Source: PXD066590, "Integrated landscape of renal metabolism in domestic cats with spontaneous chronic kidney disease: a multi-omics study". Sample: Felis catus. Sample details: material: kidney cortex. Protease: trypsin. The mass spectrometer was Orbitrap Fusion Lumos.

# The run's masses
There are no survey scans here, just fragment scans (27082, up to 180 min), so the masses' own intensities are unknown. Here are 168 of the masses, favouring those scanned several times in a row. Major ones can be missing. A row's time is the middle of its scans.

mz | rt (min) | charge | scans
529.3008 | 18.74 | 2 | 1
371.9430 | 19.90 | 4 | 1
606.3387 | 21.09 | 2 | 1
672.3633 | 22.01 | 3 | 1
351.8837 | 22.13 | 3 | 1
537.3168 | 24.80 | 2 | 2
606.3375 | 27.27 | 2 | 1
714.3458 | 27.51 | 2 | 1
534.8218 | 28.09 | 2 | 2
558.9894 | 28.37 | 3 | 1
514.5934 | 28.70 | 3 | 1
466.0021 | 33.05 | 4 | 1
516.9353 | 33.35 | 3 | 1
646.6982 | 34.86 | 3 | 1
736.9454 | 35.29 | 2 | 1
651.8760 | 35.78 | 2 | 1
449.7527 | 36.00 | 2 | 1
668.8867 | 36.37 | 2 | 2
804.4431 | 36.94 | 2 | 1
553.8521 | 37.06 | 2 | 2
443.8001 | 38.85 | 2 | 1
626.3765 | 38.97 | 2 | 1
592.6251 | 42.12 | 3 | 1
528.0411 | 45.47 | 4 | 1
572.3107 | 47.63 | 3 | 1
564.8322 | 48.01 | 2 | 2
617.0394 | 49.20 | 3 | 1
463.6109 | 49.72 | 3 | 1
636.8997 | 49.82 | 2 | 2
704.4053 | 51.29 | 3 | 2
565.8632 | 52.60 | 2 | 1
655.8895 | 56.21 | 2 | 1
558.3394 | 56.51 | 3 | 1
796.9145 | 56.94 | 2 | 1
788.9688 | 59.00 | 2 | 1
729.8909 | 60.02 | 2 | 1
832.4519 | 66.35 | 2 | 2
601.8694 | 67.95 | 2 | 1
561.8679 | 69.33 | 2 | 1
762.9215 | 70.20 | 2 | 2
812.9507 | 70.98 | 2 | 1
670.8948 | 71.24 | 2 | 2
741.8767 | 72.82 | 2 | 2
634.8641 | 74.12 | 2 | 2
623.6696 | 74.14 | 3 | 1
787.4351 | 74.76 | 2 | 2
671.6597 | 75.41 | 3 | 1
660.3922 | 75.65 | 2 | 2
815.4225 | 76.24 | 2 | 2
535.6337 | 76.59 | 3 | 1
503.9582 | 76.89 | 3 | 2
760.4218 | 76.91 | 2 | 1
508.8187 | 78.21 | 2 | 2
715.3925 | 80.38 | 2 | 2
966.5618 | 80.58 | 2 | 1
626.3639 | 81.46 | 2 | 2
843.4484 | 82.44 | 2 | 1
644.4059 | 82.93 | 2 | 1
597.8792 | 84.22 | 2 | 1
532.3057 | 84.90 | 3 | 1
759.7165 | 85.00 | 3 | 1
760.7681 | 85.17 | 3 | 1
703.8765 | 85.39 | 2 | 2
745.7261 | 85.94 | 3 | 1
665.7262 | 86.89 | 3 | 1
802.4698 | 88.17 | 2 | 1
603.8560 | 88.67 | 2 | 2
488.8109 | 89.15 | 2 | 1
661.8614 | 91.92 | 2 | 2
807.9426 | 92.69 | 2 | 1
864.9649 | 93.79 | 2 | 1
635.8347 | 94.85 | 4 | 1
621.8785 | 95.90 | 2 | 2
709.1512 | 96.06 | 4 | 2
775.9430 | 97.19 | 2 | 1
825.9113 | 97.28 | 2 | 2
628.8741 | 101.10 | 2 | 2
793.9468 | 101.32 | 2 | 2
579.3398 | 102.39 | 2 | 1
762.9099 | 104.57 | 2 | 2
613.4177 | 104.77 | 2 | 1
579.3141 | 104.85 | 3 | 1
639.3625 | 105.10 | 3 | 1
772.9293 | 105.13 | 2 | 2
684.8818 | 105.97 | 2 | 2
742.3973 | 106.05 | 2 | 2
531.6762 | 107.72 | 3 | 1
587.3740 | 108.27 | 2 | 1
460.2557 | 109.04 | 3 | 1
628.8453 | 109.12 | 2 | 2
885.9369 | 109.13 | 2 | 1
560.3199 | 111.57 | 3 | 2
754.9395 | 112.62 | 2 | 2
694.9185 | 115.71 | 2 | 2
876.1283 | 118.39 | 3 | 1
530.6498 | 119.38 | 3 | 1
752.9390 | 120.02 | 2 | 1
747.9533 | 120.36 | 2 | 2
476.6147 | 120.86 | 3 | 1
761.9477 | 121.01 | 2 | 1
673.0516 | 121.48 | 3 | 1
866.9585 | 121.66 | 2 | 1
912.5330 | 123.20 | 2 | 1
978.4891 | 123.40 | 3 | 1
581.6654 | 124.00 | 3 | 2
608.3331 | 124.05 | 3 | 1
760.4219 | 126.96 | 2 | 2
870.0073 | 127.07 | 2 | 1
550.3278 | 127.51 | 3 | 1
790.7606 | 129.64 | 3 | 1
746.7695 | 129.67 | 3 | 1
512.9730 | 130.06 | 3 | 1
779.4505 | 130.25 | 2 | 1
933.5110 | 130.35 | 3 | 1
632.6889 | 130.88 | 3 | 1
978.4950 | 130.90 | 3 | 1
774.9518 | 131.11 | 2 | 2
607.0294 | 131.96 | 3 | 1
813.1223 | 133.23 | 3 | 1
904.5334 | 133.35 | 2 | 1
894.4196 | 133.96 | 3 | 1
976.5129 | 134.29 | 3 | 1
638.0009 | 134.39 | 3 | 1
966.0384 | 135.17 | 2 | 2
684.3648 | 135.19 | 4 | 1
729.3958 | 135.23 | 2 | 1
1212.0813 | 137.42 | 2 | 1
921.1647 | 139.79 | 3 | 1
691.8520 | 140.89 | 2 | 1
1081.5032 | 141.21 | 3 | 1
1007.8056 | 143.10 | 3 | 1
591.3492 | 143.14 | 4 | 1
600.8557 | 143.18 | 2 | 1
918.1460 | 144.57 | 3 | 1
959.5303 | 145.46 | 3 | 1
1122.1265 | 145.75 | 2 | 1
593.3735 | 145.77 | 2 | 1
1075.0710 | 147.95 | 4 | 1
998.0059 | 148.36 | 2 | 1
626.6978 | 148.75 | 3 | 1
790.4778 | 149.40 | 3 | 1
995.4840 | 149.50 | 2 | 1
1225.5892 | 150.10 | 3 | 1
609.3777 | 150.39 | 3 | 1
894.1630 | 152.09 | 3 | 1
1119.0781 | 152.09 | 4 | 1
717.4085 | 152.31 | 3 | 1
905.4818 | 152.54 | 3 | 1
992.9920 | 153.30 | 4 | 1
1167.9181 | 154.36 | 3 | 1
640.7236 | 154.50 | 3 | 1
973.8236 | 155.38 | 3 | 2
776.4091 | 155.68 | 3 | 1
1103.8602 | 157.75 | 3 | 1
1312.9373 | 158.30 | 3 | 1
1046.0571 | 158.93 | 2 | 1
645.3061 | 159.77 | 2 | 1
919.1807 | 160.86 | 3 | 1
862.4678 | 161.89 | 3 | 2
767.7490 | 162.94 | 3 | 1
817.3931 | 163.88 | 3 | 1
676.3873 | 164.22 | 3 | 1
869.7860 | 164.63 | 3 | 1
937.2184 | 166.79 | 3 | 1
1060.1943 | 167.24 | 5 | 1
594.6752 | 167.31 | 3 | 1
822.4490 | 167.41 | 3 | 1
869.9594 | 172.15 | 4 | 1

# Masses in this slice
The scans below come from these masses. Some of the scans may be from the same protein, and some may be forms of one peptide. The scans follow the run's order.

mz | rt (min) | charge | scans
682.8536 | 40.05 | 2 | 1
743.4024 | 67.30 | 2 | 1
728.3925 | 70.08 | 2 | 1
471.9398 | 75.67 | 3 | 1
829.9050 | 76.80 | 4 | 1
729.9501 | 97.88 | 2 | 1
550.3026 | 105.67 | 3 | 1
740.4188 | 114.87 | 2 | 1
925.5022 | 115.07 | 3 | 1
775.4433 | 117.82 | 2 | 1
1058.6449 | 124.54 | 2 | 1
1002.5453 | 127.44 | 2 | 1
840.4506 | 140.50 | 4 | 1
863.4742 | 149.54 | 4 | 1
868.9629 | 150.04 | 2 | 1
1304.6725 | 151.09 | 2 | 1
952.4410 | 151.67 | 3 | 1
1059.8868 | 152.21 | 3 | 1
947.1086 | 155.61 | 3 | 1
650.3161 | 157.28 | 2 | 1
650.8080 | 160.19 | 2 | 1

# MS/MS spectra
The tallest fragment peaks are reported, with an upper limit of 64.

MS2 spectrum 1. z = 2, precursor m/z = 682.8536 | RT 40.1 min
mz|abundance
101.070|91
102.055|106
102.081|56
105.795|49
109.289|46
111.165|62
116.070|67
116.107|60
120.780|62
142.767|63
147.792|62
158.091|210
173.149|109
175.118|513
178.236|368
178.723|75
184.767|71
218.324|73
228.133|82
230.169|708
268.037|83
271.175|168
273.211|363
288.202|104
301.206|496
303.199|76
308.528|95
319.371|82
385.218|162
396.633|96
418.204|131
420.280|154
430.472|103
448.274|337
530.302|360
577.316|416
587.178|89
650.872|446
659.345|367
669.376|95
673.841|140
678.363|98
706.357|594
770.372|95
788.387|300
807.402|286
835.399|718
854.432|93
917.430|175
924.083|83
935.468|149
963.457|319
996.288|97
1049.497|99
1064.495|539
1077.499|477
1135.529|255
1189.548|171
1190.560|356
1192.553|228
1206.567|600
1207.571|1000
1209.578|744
Peak assignments:
175.118	y1
288.202	y2
530.302	y4
659.345	y5
788.387	y6
917.430	y7
1064.495	y8
301.206	b1
448.274	b2
577.316	b3
706.357	b4
835.399	b5
963.457	b6
1077.499	b7
158.091	y1-NH3
271.175	y2-NH3
385.218	y3-NH3
770.372	y6-H2O
273.211	a1
420.280	a2
678.363	a4
807.402	a5
935.468	a6
673.841	parent-H2O^2
228.133	NL internal
101.070	immonium Q
102.055	immonium E
230.169	tag ion
Best hit: (+229.16)-AFEEEQNLR
Certainty: high, 99%
Not ruled out: -
Protein: 4-hydroxyphenylpyruvate dioxygenase (HPD, A0ABI7Z1G3)

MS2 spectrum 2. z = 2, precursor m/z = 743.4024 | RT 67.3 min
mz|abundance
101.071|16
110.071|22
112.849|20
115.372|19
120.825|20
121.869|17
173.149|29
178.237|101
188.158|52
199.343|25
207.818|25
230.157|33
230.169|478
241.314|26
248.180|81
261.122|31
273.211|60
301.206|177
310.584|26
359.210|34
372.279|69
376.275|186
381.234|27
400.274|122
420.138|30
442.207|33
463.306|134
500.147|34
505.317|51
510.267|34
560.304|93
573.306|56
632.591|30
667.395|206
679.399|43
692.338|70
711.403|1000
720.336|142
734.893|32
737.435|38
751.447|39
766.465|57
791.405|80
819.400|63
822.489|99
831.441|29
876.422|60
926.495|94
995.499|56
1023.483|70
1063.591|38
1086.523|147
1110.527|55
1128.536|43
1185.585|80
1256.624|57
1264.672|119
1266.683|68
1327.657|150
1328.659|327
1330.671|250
Peak assignments:
376.275	y1
463.306	y2
667.395	y4
766.465	y5
926.495	y6
1086.523	y7
1185.585	y8
301.206	b1
400.274	b2
560.304	b3
720.336	b4
819.400	b5
876.422	b6
1023.483	b7
1110.527	b8
273.211	a1
372.279	a2
692.338	a4
791.405	a5
995.499	a7
734.893	parent-NH3^2
420.138	VC(+57.02)C(+57.02) internal
230.169	tag ion
Best hit: (+229.16)-AVC(+57.02)C(+57.02)VGFSK(+229.16)
Certainty: high, 99%
Not ruled out: -
Protein: EMAP like 2 (EML2, A0ABI8AKQ9)

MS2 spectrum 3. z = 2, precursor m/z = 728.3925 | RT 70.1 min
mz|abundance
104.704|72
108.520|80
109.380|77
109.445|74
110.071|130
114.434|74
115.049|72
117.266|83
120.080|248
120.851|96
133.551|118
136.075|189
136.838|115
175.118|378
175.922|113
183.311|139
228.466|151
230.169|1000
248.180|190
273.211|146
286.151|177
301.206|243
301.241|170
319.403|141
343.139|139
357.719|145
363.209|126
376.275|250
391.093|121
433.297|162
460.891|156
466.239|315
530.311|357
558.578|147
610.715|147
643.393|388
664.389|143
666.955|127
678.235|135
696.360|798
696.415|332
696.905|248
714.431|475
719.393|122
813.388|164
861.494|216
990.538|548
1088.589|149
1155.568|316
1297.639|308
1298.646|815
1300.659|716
Peak assignments:
175.118	y1
466.239	y3
813.388	y6
1155.568	y9
301.206	b1
530.311	b3
643.393	b4
714.431	b5
861.494	b6
990.538	b7
286.151	y2-NH3
696.415	b5-H2O
273.211	a1
719.393	parent-H2O^2
120.080	immonium F
136.075	immonium Y
230.169	tag ion
Best hit: (+229.16)-ATQLAFEYQR
Certainty: high, 99%
Not ruled out: -
Protein: 2-oxoadipate dehydrogenase complex component E1 (DHTKD1, A0ABI7Y358)

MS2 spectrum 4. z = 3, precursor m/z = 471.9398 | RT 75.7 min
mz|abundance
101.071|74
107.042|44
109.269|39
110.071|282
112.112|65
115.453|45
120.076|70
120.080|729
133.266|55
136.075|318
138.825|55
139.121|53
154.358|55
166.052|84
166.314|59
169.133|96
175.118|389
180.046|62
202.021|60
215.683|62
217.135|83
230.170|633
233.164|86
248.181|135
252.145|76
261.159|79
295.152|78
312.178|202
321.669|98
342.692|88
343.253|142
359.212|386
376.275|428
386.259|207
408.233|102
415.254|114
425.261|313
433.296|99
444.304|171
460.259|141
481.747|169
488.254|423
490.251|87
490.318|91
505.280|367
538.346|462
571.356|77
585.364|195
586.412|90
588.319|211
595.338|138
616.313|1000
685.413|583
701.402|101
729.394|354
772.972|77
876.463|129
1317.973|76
Peak assignments:
175.118	y1
312.178	y2
425.261	y3
538.346	y4
685.413	y5
359.212	b1
488.254	b2
616.313	b3
729.394	b4
876.463	b5
295.152	y2-NH3
408.233	y3-NH3
261.159	y4-NH3^2
460.259	a2
588.319	a3
701.402	a4
101.071	immonium Q
110.071	immonium H
120.080	immonium F
230.170	tag ion
Best hit: (+229.16)-EEQIFLLHR
Certainty: high, 99%
Not ruled out: -
Protein: Parathyroid hormone/parathyroid hormone-related peptide receptor (PTH1R, A0ABI8AJS7)

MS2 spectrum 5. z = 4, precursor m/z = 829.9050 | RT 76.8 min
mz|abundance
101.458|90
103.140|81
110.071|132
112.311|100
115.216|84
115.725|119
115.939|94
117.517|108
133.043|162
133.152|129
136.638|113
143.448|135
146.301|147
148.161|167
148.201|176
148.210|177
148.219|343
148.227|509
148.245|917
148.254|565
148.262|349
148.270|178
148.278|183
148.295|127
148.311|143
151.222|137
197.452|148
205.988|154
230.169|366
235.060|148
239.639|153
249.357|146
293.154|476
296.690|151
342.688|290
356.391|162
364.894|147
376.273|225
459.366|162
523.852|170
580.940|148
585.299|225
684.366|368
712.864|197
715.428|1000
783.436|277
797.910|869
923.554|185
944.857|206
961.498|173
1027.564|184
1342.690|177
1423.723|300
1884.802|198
Peak assignments:
376.273	y1
715.428	y4
961.498	y6
585.299	b3
293.154	b3^2
684.366	b4
342.688	b4^2
783.436	b5
110.071	immonium H
133.043	immonium C(cam)
230.169	tag ion
Best hit: (+229.16)-HAM(+15.99)VVC(+57.02)QNTDDTYIPLNHMDPNQK(+229.16) isolated at M+1
Certainty: fairly high, 85%
Not ruled out: -
Protein: 2-oxoadipate dehydrogenase complex component E1 (DHTKD1, A0ABI7Y358)

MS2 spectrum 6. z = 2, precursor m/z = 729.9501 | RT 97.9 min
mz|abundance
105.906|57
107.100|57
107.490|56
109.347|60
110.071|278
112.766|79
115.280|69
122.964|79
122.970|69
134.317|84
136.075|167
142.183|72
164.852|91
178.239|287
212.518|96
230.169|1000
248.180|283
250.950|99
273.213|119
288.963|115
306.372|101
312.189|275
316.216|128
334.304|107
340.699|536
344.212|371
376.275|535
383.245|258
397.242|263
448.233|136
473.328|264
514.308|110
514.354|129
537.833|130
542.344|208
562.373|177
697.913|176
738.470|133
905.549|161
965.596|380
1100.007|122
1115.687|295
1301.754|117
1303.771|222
Peak assignments:
376.275	y1
562.373	y3
905.549	y6
1115.687	y8
344.212	b1
316.216	a1
230.169	tag ion
Best hit: (+229.16)-NPLTLESVK(+229.16)
Certainty: fairly high, 95%
Not ruled out: -
Protein: Phosphoglucomutase 2 (PGM2, A0ABI7YVM4)

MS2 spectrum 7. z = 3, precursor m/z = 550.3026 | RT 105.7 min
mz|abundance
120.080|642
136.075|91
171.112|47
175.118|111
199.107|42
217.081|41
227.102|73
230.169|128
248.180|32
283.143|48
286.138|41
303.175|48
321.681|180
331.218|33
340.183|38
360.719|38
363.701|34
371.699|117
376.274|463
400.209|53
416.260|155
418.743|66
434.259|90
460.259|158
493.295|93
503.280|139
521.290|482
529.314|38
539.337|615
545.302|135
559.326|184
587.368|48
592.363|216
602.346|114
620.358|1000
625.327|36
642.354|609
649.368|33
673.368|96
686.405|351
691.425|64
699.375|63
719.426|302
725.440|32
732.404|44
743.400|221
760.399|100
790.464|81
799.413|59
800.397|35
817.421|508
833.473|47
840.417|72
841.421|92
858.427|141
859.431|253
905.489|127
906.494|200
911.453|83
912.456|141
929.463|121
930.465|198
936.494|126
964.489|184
Peak assignments: no assignments
Best hit: unidentified
Part of the spectrum fits: (+229.16)-GFSVVADTPELQR (3+), giving y1 175.118, y2 303.175, y3 416.260, b2 434.259, b3 521.290, y4 545.302, b4 620.358, y5 642.354, b5 719.426, y6 743.400, b6 790.464, y7 858.427, b7 905.489, y8 929.463

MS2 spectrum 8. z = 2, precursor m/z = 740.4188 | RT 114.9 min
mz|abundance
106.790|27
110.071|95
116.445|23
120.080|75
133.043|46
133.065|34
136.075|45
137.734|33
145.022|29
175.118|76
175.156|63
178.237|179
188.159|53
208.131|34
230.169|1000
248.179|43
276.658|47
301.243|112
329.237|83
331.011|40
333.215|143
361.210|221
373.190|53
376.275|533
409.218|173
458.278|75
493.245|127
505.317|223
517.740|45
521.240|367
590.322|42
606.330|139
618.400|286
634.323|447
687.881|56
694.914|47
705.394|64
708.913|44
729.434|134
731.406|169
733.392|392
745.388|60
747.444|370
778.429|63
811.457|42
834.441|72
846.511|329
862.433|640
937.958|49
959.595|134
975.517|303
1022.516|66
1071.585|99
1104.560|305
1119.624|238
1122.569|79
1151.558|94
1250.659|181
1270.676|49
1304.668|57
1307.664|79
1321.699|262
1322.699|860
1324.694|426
Peak assignments:
376.275	y1
505.317	y2
618.400	y3
778.429	y4
1119.624	y7
361.210	b1
862.433	b5
975.517	b6
1104.560	b7
333.215	a1
834.441	a5
731.406	parent-H2O^2
133.043	immonium C(cam)
230.169	tag ion
Best hit: (+229.16)-MLDIC(+57.02)LEK(+229.16)
Certainty: medium, 65%
Not ruled out: -
Protein: PR domain zinc finger protein 1 (PRDM1, A0ABI7VVX6), if the peptide is right

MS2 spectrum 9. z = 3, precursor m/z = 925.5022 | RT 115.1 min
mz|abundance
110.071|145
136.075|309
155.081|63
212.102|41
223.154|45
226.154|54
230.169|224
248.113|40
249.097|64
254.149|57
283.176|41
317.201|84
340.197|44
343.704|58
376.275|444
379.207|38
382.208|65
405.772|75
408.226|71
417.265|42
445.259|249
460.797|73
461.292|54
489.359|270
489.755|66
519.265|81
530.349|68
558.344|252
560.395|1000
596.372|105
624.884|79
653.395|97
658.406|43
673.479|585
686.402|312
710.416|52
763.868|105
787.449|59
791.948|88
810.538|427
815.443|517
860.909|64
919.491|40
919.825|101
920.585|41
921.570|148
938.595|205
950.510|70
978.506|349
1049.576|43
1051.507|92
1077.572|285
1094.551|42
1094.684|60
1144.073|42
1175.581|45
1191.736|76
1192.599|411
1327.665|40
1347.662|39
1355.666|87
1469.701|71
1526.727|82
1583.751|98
Peak assignments:
376.275	y1
489.359	y2
560.395	y3
673.479	y4
810.538	y5
405.772	y5^2
938.595	y6
1094.684	y8
1191.736	y9
596.372	y9^2
624.884	y10^2
653.395	y11^2
710.416	y12^2
791.948	y13^2
317.201	b1
445.259	b2
558.344	b3
686.402	b4
815.443	b5
978.506	b6
1077.572	b7
1192.599	b8
1355.666	b9
1469.701	b10
1526.727	b11
1583.751	b12
1051.507	b17^2
921.570	y6-NH3
461.292	y6-NH3^2
1175.581	b8-NH3
417.265	a2
530.349	a3
658.406	a4
787.449	a5
950.510	a6
1049.576	a7
1327.665	a9
919.491	parent-H2O^3
919.825	parent-NH3^3
155.081	GP internal
212.102	GGP internal
254.149	PGV internal
379.207	QHI internal
382.208	PGVQ internal
519.265	PGVQH internal
110.071	immonium H
136.075	immonium Y
230.169	tag ion
Best hit: (+229.16)-SQIQEYVDYNGGPGVQHIALK(+229.16)
Certainty: high, 99%
Not ruled out: -
Protein: 4-hydroxyphenylpyruvate dioxygenase (HPD, A0ABI7Z1G3)

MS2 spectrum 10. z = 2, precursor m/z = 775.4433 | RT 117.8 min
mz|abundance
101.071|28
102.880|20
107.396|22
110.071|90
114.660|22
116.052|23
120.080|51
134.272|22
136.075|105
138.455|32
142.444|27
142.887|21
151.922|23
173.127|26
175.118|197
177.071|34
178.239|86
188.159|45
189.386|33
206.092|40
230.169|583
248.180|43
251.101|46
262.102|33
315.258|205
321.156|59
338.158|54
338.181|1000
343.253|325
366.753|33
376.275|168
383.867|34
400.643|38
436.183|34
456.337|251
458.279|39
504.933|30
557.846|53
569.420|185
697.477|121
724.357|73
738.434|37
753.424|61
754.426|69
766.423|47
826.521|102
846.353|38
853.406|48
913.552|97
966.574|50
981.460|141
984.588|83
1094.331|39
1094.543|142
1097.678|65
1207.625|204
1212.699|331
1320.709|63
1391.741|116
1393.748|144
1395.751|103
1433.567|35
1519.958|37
Peak assignments:
175.118	y1
338.181	y2
724.357	y6
853.406	y7
981.460	y8
1094.543	y9
1207.625	y10
343.253	b1
456.337	b2
569.420	b3
697.477	b4
826.521	b5
913.552	b6
984.588	b7
1097.678	b8
1212.699	b9
321.156	y2-NH3
436.183	y3-NH3
966.574	b7-H2O
315.258	a1
101.071	immonium Q
136.075	immonium Y
230.169	tag ion
Best hit: (+229.16)-IIIQESALDYR
Certainty: high, 99%
Not ruled out: -
Protein: Golgi apparatus protein 1 (GLG1, A0ABI7W0W0)

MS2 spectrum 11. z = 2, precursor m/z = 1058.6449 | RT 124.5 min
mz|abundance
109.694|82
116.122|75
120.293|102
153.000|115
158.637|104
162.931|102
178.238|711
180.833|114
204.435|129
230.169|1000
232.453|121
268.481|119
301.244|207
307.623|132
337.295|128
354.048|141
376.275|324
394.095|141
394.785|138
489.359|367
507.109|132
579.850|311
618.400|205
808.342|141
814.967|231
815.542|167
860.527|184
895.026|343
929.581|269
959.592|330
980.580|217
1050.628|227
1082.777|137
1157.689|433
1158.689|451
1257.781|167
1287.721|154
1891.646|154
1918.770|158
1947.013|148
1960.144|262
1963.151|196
Peak assignments:
376.275	y1
489.359	y2
618.400	y3
860.527	y5
959.592	y6
815.542	b3
929.581	b4
1157.689	b6
301.244	a1
230.169	tag ion
1158.689	b6 M+1
Best hit: (+229.16)-VK(+229.16)ENIDVLEELK(+229.16)
Certainty: high, 99%
Not ruled out: -
Protein: 4-hydroxyphenylpyruvate dioxygenase (HPD, A0ABI7Z1G3)

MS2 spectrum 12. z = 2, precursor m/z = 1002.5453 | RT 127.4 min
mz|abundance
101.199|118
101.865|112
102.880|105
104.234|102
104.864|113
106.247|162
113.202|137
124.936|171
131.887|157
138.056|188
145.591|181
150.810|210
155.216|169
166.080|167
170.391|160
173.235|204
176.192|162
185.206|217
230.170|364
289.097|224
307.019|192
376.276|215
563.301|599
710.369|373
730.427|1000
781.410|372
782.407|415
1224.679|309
Peak assignments:
376.276	y1
730.427	y4
563.301	b3
710.369	b4
781.410	b5
230.170	tag ion
Best hit: (+229.16)-AFDFAPPEAVPEQK(+229.16)
Certainty: fairly high, 90%
Not ruled out: -
Protein: Phosphoglucomutase 2 (PGM2, A0ABI7YVM4)

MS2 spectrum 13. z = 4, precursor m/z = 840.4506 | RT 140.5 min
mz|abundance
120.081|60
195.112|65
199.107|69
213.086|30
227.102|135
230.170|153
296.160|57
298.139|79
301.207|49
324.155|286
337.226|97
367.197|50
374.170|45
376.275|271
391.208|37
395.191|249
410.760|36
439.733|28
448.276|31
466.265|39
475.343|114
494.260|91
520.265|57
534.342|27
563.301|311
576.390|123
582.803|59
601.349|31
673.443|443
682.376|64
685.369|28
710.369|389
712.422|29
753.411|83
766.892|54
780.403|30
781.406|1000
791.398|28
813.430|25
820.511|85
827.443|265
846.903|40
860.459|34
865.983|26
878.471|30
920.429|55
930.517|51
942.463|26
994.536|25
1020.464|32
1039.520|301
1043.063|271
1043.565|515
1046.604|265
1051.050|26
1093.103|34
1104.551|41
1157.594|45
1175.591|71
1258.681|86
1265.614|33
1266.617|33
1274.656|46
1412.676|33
Relative to scan 12, this peptide measures about 1354.70 Da heavier. Recurring here: scan 12's b3, b4, b5 and y1.
Peak assignments:
376.275	y1
475.343	y2
576.390	y3
673.443	y4
337.226	y4^2
820.511	y5
410.760	y5^2
1046.604	y7
1258.681	y9
865.983	y11^2
994.536	y13^2
1043.063	y14^2
301.207	b1
448.276	b2
563.301	b3
710.369	b4
781.406	b5
1104.551	b8
1175.591	b9
1274.656	b10
1051.050	b15^2
682.376	a4
753.411	a5
195.112	PP internal
199.107	PT internal
213.086	DP internal
227.102	PE internal
298.139	PEA internal
324.155	PPE internal
374.170	PEF internal
395.191	APPE internal
494.260	PPEAV internal
601.349	QK(+229.16)D internal
685.369	K(+229.16)DPD internal
712.422	PEQK(+229.16) internal
827.443	PEQK(+229.16)D internal
120.081	immonium F
230.170	tag ion
1043.565	y14^2 M+1
Best hit: (+229.16)-AFDFAPPEAVPEQK(+229.16)DPDPEFPTVK(+229.16)
Certainty: high, 99%
Not ruled out: -
Protein: Phosphoglucomutase 2 (PGM2, A0ABI7YVM4)

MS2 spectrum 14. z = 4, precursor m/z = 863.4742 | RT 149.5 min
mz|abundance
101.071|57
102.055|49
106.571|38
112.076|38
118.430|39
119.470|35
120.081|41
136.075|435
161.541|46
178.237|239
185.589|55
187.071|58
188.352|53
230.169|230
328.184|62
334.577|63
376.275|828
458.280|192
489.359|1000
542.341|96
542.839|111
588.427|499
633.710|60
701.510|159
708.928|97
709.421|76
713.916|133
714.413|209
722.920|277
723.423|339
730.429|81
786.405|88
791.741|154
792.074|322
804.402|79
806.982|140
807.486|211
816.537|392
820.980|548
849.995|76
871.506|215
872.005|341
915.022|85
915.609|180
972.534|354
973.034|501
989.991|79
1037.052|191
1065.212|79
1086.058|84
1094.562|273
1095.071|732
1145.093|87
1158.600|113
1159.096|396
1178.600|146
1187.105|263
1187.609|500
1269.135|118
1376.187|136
Peak assignments:
376.275	y1
489.359	y2
588.427	y3
701.510	y4
816.537	y5
915.609	y6
458.280	b2
542.341	b8^2
722.920	b11^2
820.980	b13^2
871.506	b14^2
915.022	b15^2
972.534	b16^2
1037.052	b17^2
1094.562	b18^2
1158.600	b19^2
1187.105	b20^2
713.916	b11-H2O^2
714.413	b11-NH3^2
1086.058	b18-NH3^2
1178.600	b20-NH3^2
328.184	VDL internal
101.071	immonium Q
102.055	immonium E
136.075	immonium Y
230.169	tag ion
542.839	b8^2 M+1
723.423	b11^2 M+1
872.005	b14^2 M+1
973.034	b16^2 M+1
1187.609	b20^2 M+1
Best hit: (+229.16)-IDGSLVIRPYTPVTSDEDQGYVDLVIK(+229.16)
Certainty: high, 99%
Not ruled out: -
Protein: NADH-cytochrome b5 reductase (CYB5R1, A0ABI7XJ57)

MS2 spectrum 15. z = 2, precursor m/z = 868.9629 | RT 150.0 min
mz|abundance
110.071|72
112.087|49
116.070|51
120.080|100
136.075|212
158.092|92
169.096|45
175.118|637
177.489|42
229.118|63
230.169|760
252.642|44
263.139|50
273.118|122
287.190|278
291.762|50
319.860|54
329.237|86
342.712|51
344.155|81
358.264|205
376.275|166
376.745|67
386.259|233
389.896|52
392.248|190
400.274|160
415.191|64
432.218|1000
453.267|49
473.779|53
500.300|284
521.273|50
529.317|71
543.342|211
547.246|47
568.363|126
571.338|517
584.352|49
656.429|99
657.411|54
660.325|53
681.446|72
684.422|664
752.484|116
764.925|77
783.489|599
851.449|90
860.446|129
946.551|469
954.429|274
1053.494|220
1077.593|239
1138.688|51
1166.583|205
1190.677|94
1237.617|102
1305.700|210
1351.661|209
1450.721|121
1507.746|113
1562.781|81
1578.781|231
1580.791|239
Peak assignments:
175.118	y1
432.218	y4
547.246	y5
660.325	y6
954.429	y8
1053.494	y9
1166.583	y10
1237.617	y11
1351.661	y12
1450.721	y13
287.190	b1
386.259	b2
500.300	b3
571.338	b4
684.422	b5
783.489	b6
946.551	b7
1077.593	b8
1190.677	b9
1305.700	b10
158.092	y1-NH3
273.118	y2-NH3
344.155	y3-NH3
415.191	y4-NH3
358.264	a2
543.342	a4
656.429	a5
860.446	parent-NH3^2
229.118	ID internal
263.139	VY internal
112.087	immonium R-NH3
136.075	immonium Y
230.169	tag ion
Best hit: (+229.16)-GVNAIVYMIDAADR
Certainty: high, 99%
Not ruled out: -
Protein: ADP-ribosylation factor-like protein 8B (ARL8B, A0ABI7W4C8)

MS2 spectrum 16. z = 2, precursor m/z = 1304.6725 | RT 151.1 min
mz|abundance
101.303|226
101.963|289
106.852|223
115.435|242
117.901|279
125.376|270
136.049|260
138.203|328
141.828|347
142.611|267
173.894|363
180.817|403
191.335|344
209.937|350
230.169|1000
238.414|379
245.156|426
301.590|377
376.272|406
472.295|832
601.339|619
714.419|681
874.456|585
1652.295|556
Peak assignments:
376.272	y1
472.295	b2
601.339	b3
714.419	b4
874.456	b5
230.169	tag ion
Best hit: (+229.16)-LEELC(+57.02)PFPVDSLQQEMSK(+229.16)
Certainty: fairly high, 90%
Not ruled out: -
Protein: 2-oxoadipate dehydrogenase complex component E1 (DHTKD1, A0ABI7Y358)

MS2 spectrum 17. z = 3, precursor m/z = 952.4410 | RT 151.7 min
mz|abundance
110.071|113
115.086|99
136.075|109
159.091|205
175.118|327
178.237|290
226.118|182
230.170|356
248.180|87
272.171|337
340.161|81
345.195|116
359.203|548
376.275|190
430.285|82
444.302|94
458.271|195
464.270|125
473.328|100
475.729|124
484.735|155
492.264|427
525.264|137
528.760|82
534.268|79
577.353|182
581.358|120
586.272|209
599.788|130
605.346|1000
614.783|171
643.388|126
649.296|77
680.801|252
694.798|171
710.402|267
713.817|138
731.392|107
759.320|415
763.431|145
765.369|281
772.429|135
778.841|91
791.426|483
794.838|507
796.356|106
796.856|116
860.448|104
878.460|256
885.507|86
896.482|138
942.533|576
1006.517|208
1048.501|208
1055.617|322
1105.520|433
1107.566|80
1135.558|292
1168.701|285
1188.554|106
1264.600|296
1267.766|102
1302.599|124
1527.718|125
Peak assignments:
175.118	y1
272.171	y2
359.203	y3
458.271	y4
765.369	y6
1048.501	y8
1105.520	y9
796.356	y13^2
345.195	b1
492.264	b2
605.346	b3
791.426	b4
878.460	b5
1006.517	b6
1135.558	b7
1264.600	b8
1188.554	y10-CH4SO
1302.599	y11-CH4SO
1527.718	y13-CH4SO
860.448	b5-H2O
464.270	a2
577.353	a3
763.431	a4
1107.566	a7
226.118	PQ internal
340.161	PQN internal
534.268	FIWS internal
159.091	immonium W
230.170	tag ion
796.856	y13^2 M+1
Best hit: (+229.16)-DFIWSQEEPQNM(+15.99)GPWC(+57.02)FVSPR
Certainty: high, 98%
Not ruled out: -
Protein: 2-oxoadipate dehydrogenase complex component E1 (DHTKD1, A0ABI7Y358)

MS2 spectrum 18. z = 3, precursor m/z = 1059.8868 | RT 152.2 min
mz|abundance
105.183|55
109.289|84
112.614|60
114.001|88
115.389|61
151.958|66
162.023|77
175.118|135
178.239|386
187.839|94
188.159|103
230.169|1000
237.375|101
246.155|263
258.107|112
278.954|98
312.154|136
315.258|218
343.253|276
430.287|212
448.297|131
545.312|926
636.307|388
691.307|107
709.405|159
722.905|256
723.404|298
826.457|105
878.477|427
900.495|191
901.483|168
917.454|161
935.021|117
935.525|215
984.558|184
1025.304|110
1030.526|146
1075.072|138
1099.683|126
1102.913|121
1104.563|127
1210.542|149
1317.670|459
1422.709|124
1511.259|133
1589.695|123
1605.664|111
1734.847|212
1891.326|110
Peak assignments:
175.118	y1
246.155	y2
636.307	y5
1210.542	y10
1422.709	y12
343.253	b1
430.287	b2
545.312	b3
901.483	b7
1030.526	b8
722.905	b10^2
878.477	b13^2
935.021	b14^2
984.558	b15^2
315.258	a1
312.154	PVD internal
230.169	tag ion
723.404	b10^2 M+1
935.525	b14^2 M+1
Best hit: (+229.16)-ISN(+0.98)GGLEEGK(+229.16)PVDLVLSC(+57.02)VDNFEAR
Certainty: high, 99%
Not ruled out: -
Protein: Ubiquitin-like modifier-activating enzyme 5 (UBA5, A0ABI8A4M2)

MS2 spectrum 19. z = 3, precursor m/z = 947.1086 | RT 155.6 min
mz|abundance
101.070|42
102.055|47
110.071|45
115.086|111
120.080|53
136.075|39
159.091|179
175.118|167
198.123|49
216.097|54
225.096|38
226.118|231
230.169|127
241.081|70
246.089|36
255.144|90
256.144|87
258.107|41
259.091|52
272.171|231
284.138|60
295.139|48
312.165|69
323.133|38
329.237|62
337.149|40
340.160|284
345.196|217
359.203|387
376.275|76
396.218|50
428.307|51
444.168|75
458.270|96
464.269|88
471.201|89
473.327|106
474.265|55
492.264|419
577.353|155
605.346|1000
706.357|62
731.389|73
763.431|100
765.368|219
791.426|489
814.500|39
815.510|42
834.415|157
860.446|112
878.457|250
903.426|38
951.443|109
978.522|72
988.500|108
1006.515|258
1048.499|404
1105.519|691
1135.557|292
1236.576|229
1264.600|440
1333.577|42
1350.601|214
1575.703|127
Relative to scan 17, this peptide measures about 16.00 Da lighter. The peaks in common include scan 17's b8, y1, y2, y3, y4, y6, y8 and y9.
Peak assignments:
175.118	y1
272.171	y2
359.203	y3
458.270	y4
765.368	y6
951.443	y7
1048.499	y8
1105.519	y9
1350.601	y11
1575.703	y13
345.196	b1
492.264	b2
605.346	b3
791.426	b4
878.457	b5
1006.515	b6
1135.557	b7
1264.600	b8
255.144	y2-NH3
1333.577	y11-NH3
860.446	b5-H2O
988.500	b6-H2O
464.269	a2
577.353	a3
763.431	a4
978.522	a6
198.123	PQ-CO internal
216.097	SQ internal
226.118	PQ internal
241.081	EE-H2O internal
246.089	NM internal
256.144	PW-CO internal
258.107	QE internal
259.091	EE internal
284.138	PW internal
340.160	PQN internal
444.168	PWC(+57.02) internal
471.201	PQNM internal
101.070	immonium Q
102.055	immonium E
120.080	immonium F
159.091	immonium W
230.169	tag ion
Best hit: (+229.16)-DFIWSQEEPQNMGPWC(+57.02)FVSPR
Certainty: high, 98%
Not ruled out: -
Protein: 2-oxoadipate dehydrogenase complex component E1 (DHTKD1, A0ABI7Y358)

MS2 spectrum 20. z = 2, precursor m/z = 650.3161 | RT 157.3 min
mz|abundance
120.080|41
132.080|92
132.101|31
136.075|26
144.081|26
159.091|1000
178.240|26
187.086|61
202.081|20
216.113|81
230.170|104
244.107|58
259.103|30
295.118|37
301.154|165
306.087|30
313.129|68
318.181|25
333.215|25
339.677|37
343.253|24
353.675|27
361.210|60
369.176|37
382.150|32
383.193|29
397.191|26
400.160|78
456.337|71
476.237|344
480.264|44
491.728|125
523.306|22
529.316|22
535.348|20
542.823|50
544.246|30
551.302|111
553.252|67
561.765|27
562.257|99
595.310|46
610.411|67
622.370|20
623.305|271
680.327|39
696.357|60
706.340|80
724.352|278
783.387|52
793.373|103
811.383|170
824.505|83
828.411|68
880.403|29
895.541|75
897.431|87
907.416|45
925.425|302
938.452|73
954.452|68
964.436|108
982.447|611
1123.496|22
Peak assignments:
132.101	y1
318.181	y2
361.210	b1
476.237	b2
623.305	b3
724.352	b4
811.383	b5
925.425	b6
982.447	b7
706.340	b4-H2O
793.373	b5-H2O
907.416	b6-H2O
964.436	b7-H2O
333.215	a1
595.310	a3
696.357	a4
783.387	a5
897.431	a6
954.452	a7
202.081	SN internal
216.113	GW-CO internal
244.107	GW internal
259.103	SNG internal
120.080	immonium F
159.091	immonium W
230.170	tag ion
Best hit: (+229.16)-MDFTSNGWL
Certainty: high, 99%
Not ruled out: -
Protein: 4-hydroxy-2-oxoglutarate aldolase 1 (HOGA1, A0ABI7Y8B5)

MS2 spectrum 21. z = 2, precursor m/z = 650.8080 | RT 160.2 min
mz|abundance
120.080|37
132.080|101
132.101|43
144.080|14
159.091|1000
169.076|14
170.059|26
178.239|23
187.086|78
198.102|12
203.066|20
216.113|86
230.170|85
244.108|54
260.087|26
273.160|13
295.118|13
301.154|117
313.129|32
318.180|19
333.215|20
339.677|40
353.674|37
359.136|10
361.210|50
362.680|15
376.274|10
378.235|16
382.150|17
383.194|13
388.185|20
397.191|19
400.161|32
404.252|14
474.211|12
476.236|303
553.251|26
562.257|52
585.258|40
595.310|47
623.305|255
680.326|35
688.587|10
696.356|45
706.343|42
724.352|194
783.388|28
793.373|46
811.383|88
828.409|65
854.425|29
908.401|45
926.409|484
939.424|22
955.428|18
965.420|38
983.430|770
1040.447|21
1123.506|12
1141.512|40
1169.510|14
Compared with scan 20, this peptide measures about 0.98 Da heavier. Recurring here: that scan's b1, b2, b3, b4, b5, y1 and y2. Moved by the same mass: scan 20's b6 to 926.409, b7 to 983.430.
Peak assignments:
132.101	y1
318.180	y2
361.210	b1
476.236	b2
623.305	b3
724.352	b4
811.383	b5
926.409	b6
983.430	b7
1169.510	b8
706.343	b4-H2O
793.373	b5-H2O
908.401	b6-H2O
965.420	b7-H2O
333.215	a1
595.310	a3
696.356	a4
783.388	a5
1141.512	a8
203.066	SN(+0.98) internal
216.113	GW-CO internal
244.108	GW internal
260.087	SN(+0.98)G internal
359.136	N(+0.98)GW internal
120.080	immonium F
159.091	immonium W
230.170	tag ion
Best hit: (+229.16)-MDFTSN(+0.98)GWL
Certainty: high, 99%
Not ruled out: -
Protein: 4-hydroxy-2-oxoglutarate aldolase 1 (HOGA1, A0ABI7Y8B5)

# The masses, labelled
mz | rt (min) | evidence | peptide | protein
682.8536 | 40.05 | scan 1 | (+229.16)-AFEEEQNLR | HPD
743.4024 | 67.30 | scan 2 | (+229.16)-AVC(+57.02)C(+57.02)VGFSK(+229.16) | EML2
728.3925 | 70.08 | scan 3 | (+229.16)-ATQLAFEYQR | DHTKD1
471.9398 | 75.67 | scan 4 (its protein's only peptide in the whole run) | (+229.16)-EEQIFLLHR | PTH1R (rests on one peptide)
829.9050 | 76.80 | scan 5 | (+229.16)-HAM(+15.99)VVC(+57.02)QNTDDTYIPLNHMDPNQK(+229.16) isolated at M+1 | DHTKD1
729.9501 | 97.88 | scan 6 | (+229.16)-NPLTLESVK(+229.16) | PGM2
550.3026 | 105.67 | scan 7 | unlabelled | -
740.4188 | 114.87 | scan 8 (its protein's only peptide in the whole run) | (+229.16)-MLDIC(+57.02)LEK(+229.16) (uncertain) | PRDM1, if the peptide is right (rests on one peptide)
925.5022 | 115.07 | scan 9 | (+229.16)-SQIQEYVDYNGGPGVQHIALK(+229.16) | HPD
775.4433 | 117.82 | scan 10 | (+229.16)-IIIQESALDYR | GLG1
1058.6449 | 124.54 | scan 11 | (+229.16)-VK(+229.16)ENIDVLEELK(+229.16) | HPD
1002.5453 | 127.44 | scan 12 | (+229.16)-AFDFAPPEAVPEQK(+229.16) | PGM2
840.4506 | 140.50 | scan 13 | (+229.16)-AFDFAPPEAVPEQK(+229.16)DPDPEFPTVK(+229.16) | PGM2
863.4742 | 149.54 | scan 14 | (+229.16)-IDGSLVIRPYTPVTSDEDQGYVDLVIK(+229.16) | CYB5R1
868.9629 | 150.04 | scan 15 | (+229.16)-GVNAIVYMIDAADR | ARL8B
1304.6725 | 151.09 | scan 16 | (+229.16)-LEELC(+57.02)PFPVDSLQQEMSK(+229.16) | DHTKD1
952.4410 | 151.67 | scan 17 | (+229.16)-DFIWSQEEPQNM(+15.99)GPWC(+57.02)FVSPR | DHTKD1
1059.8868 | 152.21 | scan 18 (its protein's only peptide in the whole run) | (+229.16)-ISN(+0.98)GGLEEGK(+229.16)PVDLVLSC(+57.02)VDNFEAR | UBA5 (rests on one peptide)
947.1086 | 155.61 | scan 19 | (+229.16)-DFIWSQEEPQNMGPWC(+57.02)FVSPR | DHTKD1
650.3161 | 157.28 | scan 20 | (+229.16)-MDFTSNGWL | HOGA1
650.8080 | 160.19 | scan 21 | (+229.16)-MDFTSN(+0.98)GWL | HOGA1

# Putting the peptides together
- Scans 1, 9 and 11: 3 peptides of 4-hydroxyphenylpyruvate dioxygenase (HPD, A0ABI7Z1G3). These scans cover residues 250-270, 310-321 and 370-378 of its 393 residues.
- Scans 3, 5, 16, 17 and 19: 4 peptides of 2-oxoadipate dehydrogenase complex component E1 (DHTKD1, A0ABI7Y358). These scans cover residues 409-418, 606-629, 836-853 and 859-879 of its 920 residues.
- Scans 6, 12 and 13: 3 peptides of Phosphoglucomutase 2 (PGM2, A0ABI7YVM4). These scans cover residues 28-36 and 269-292 of its 612 residues.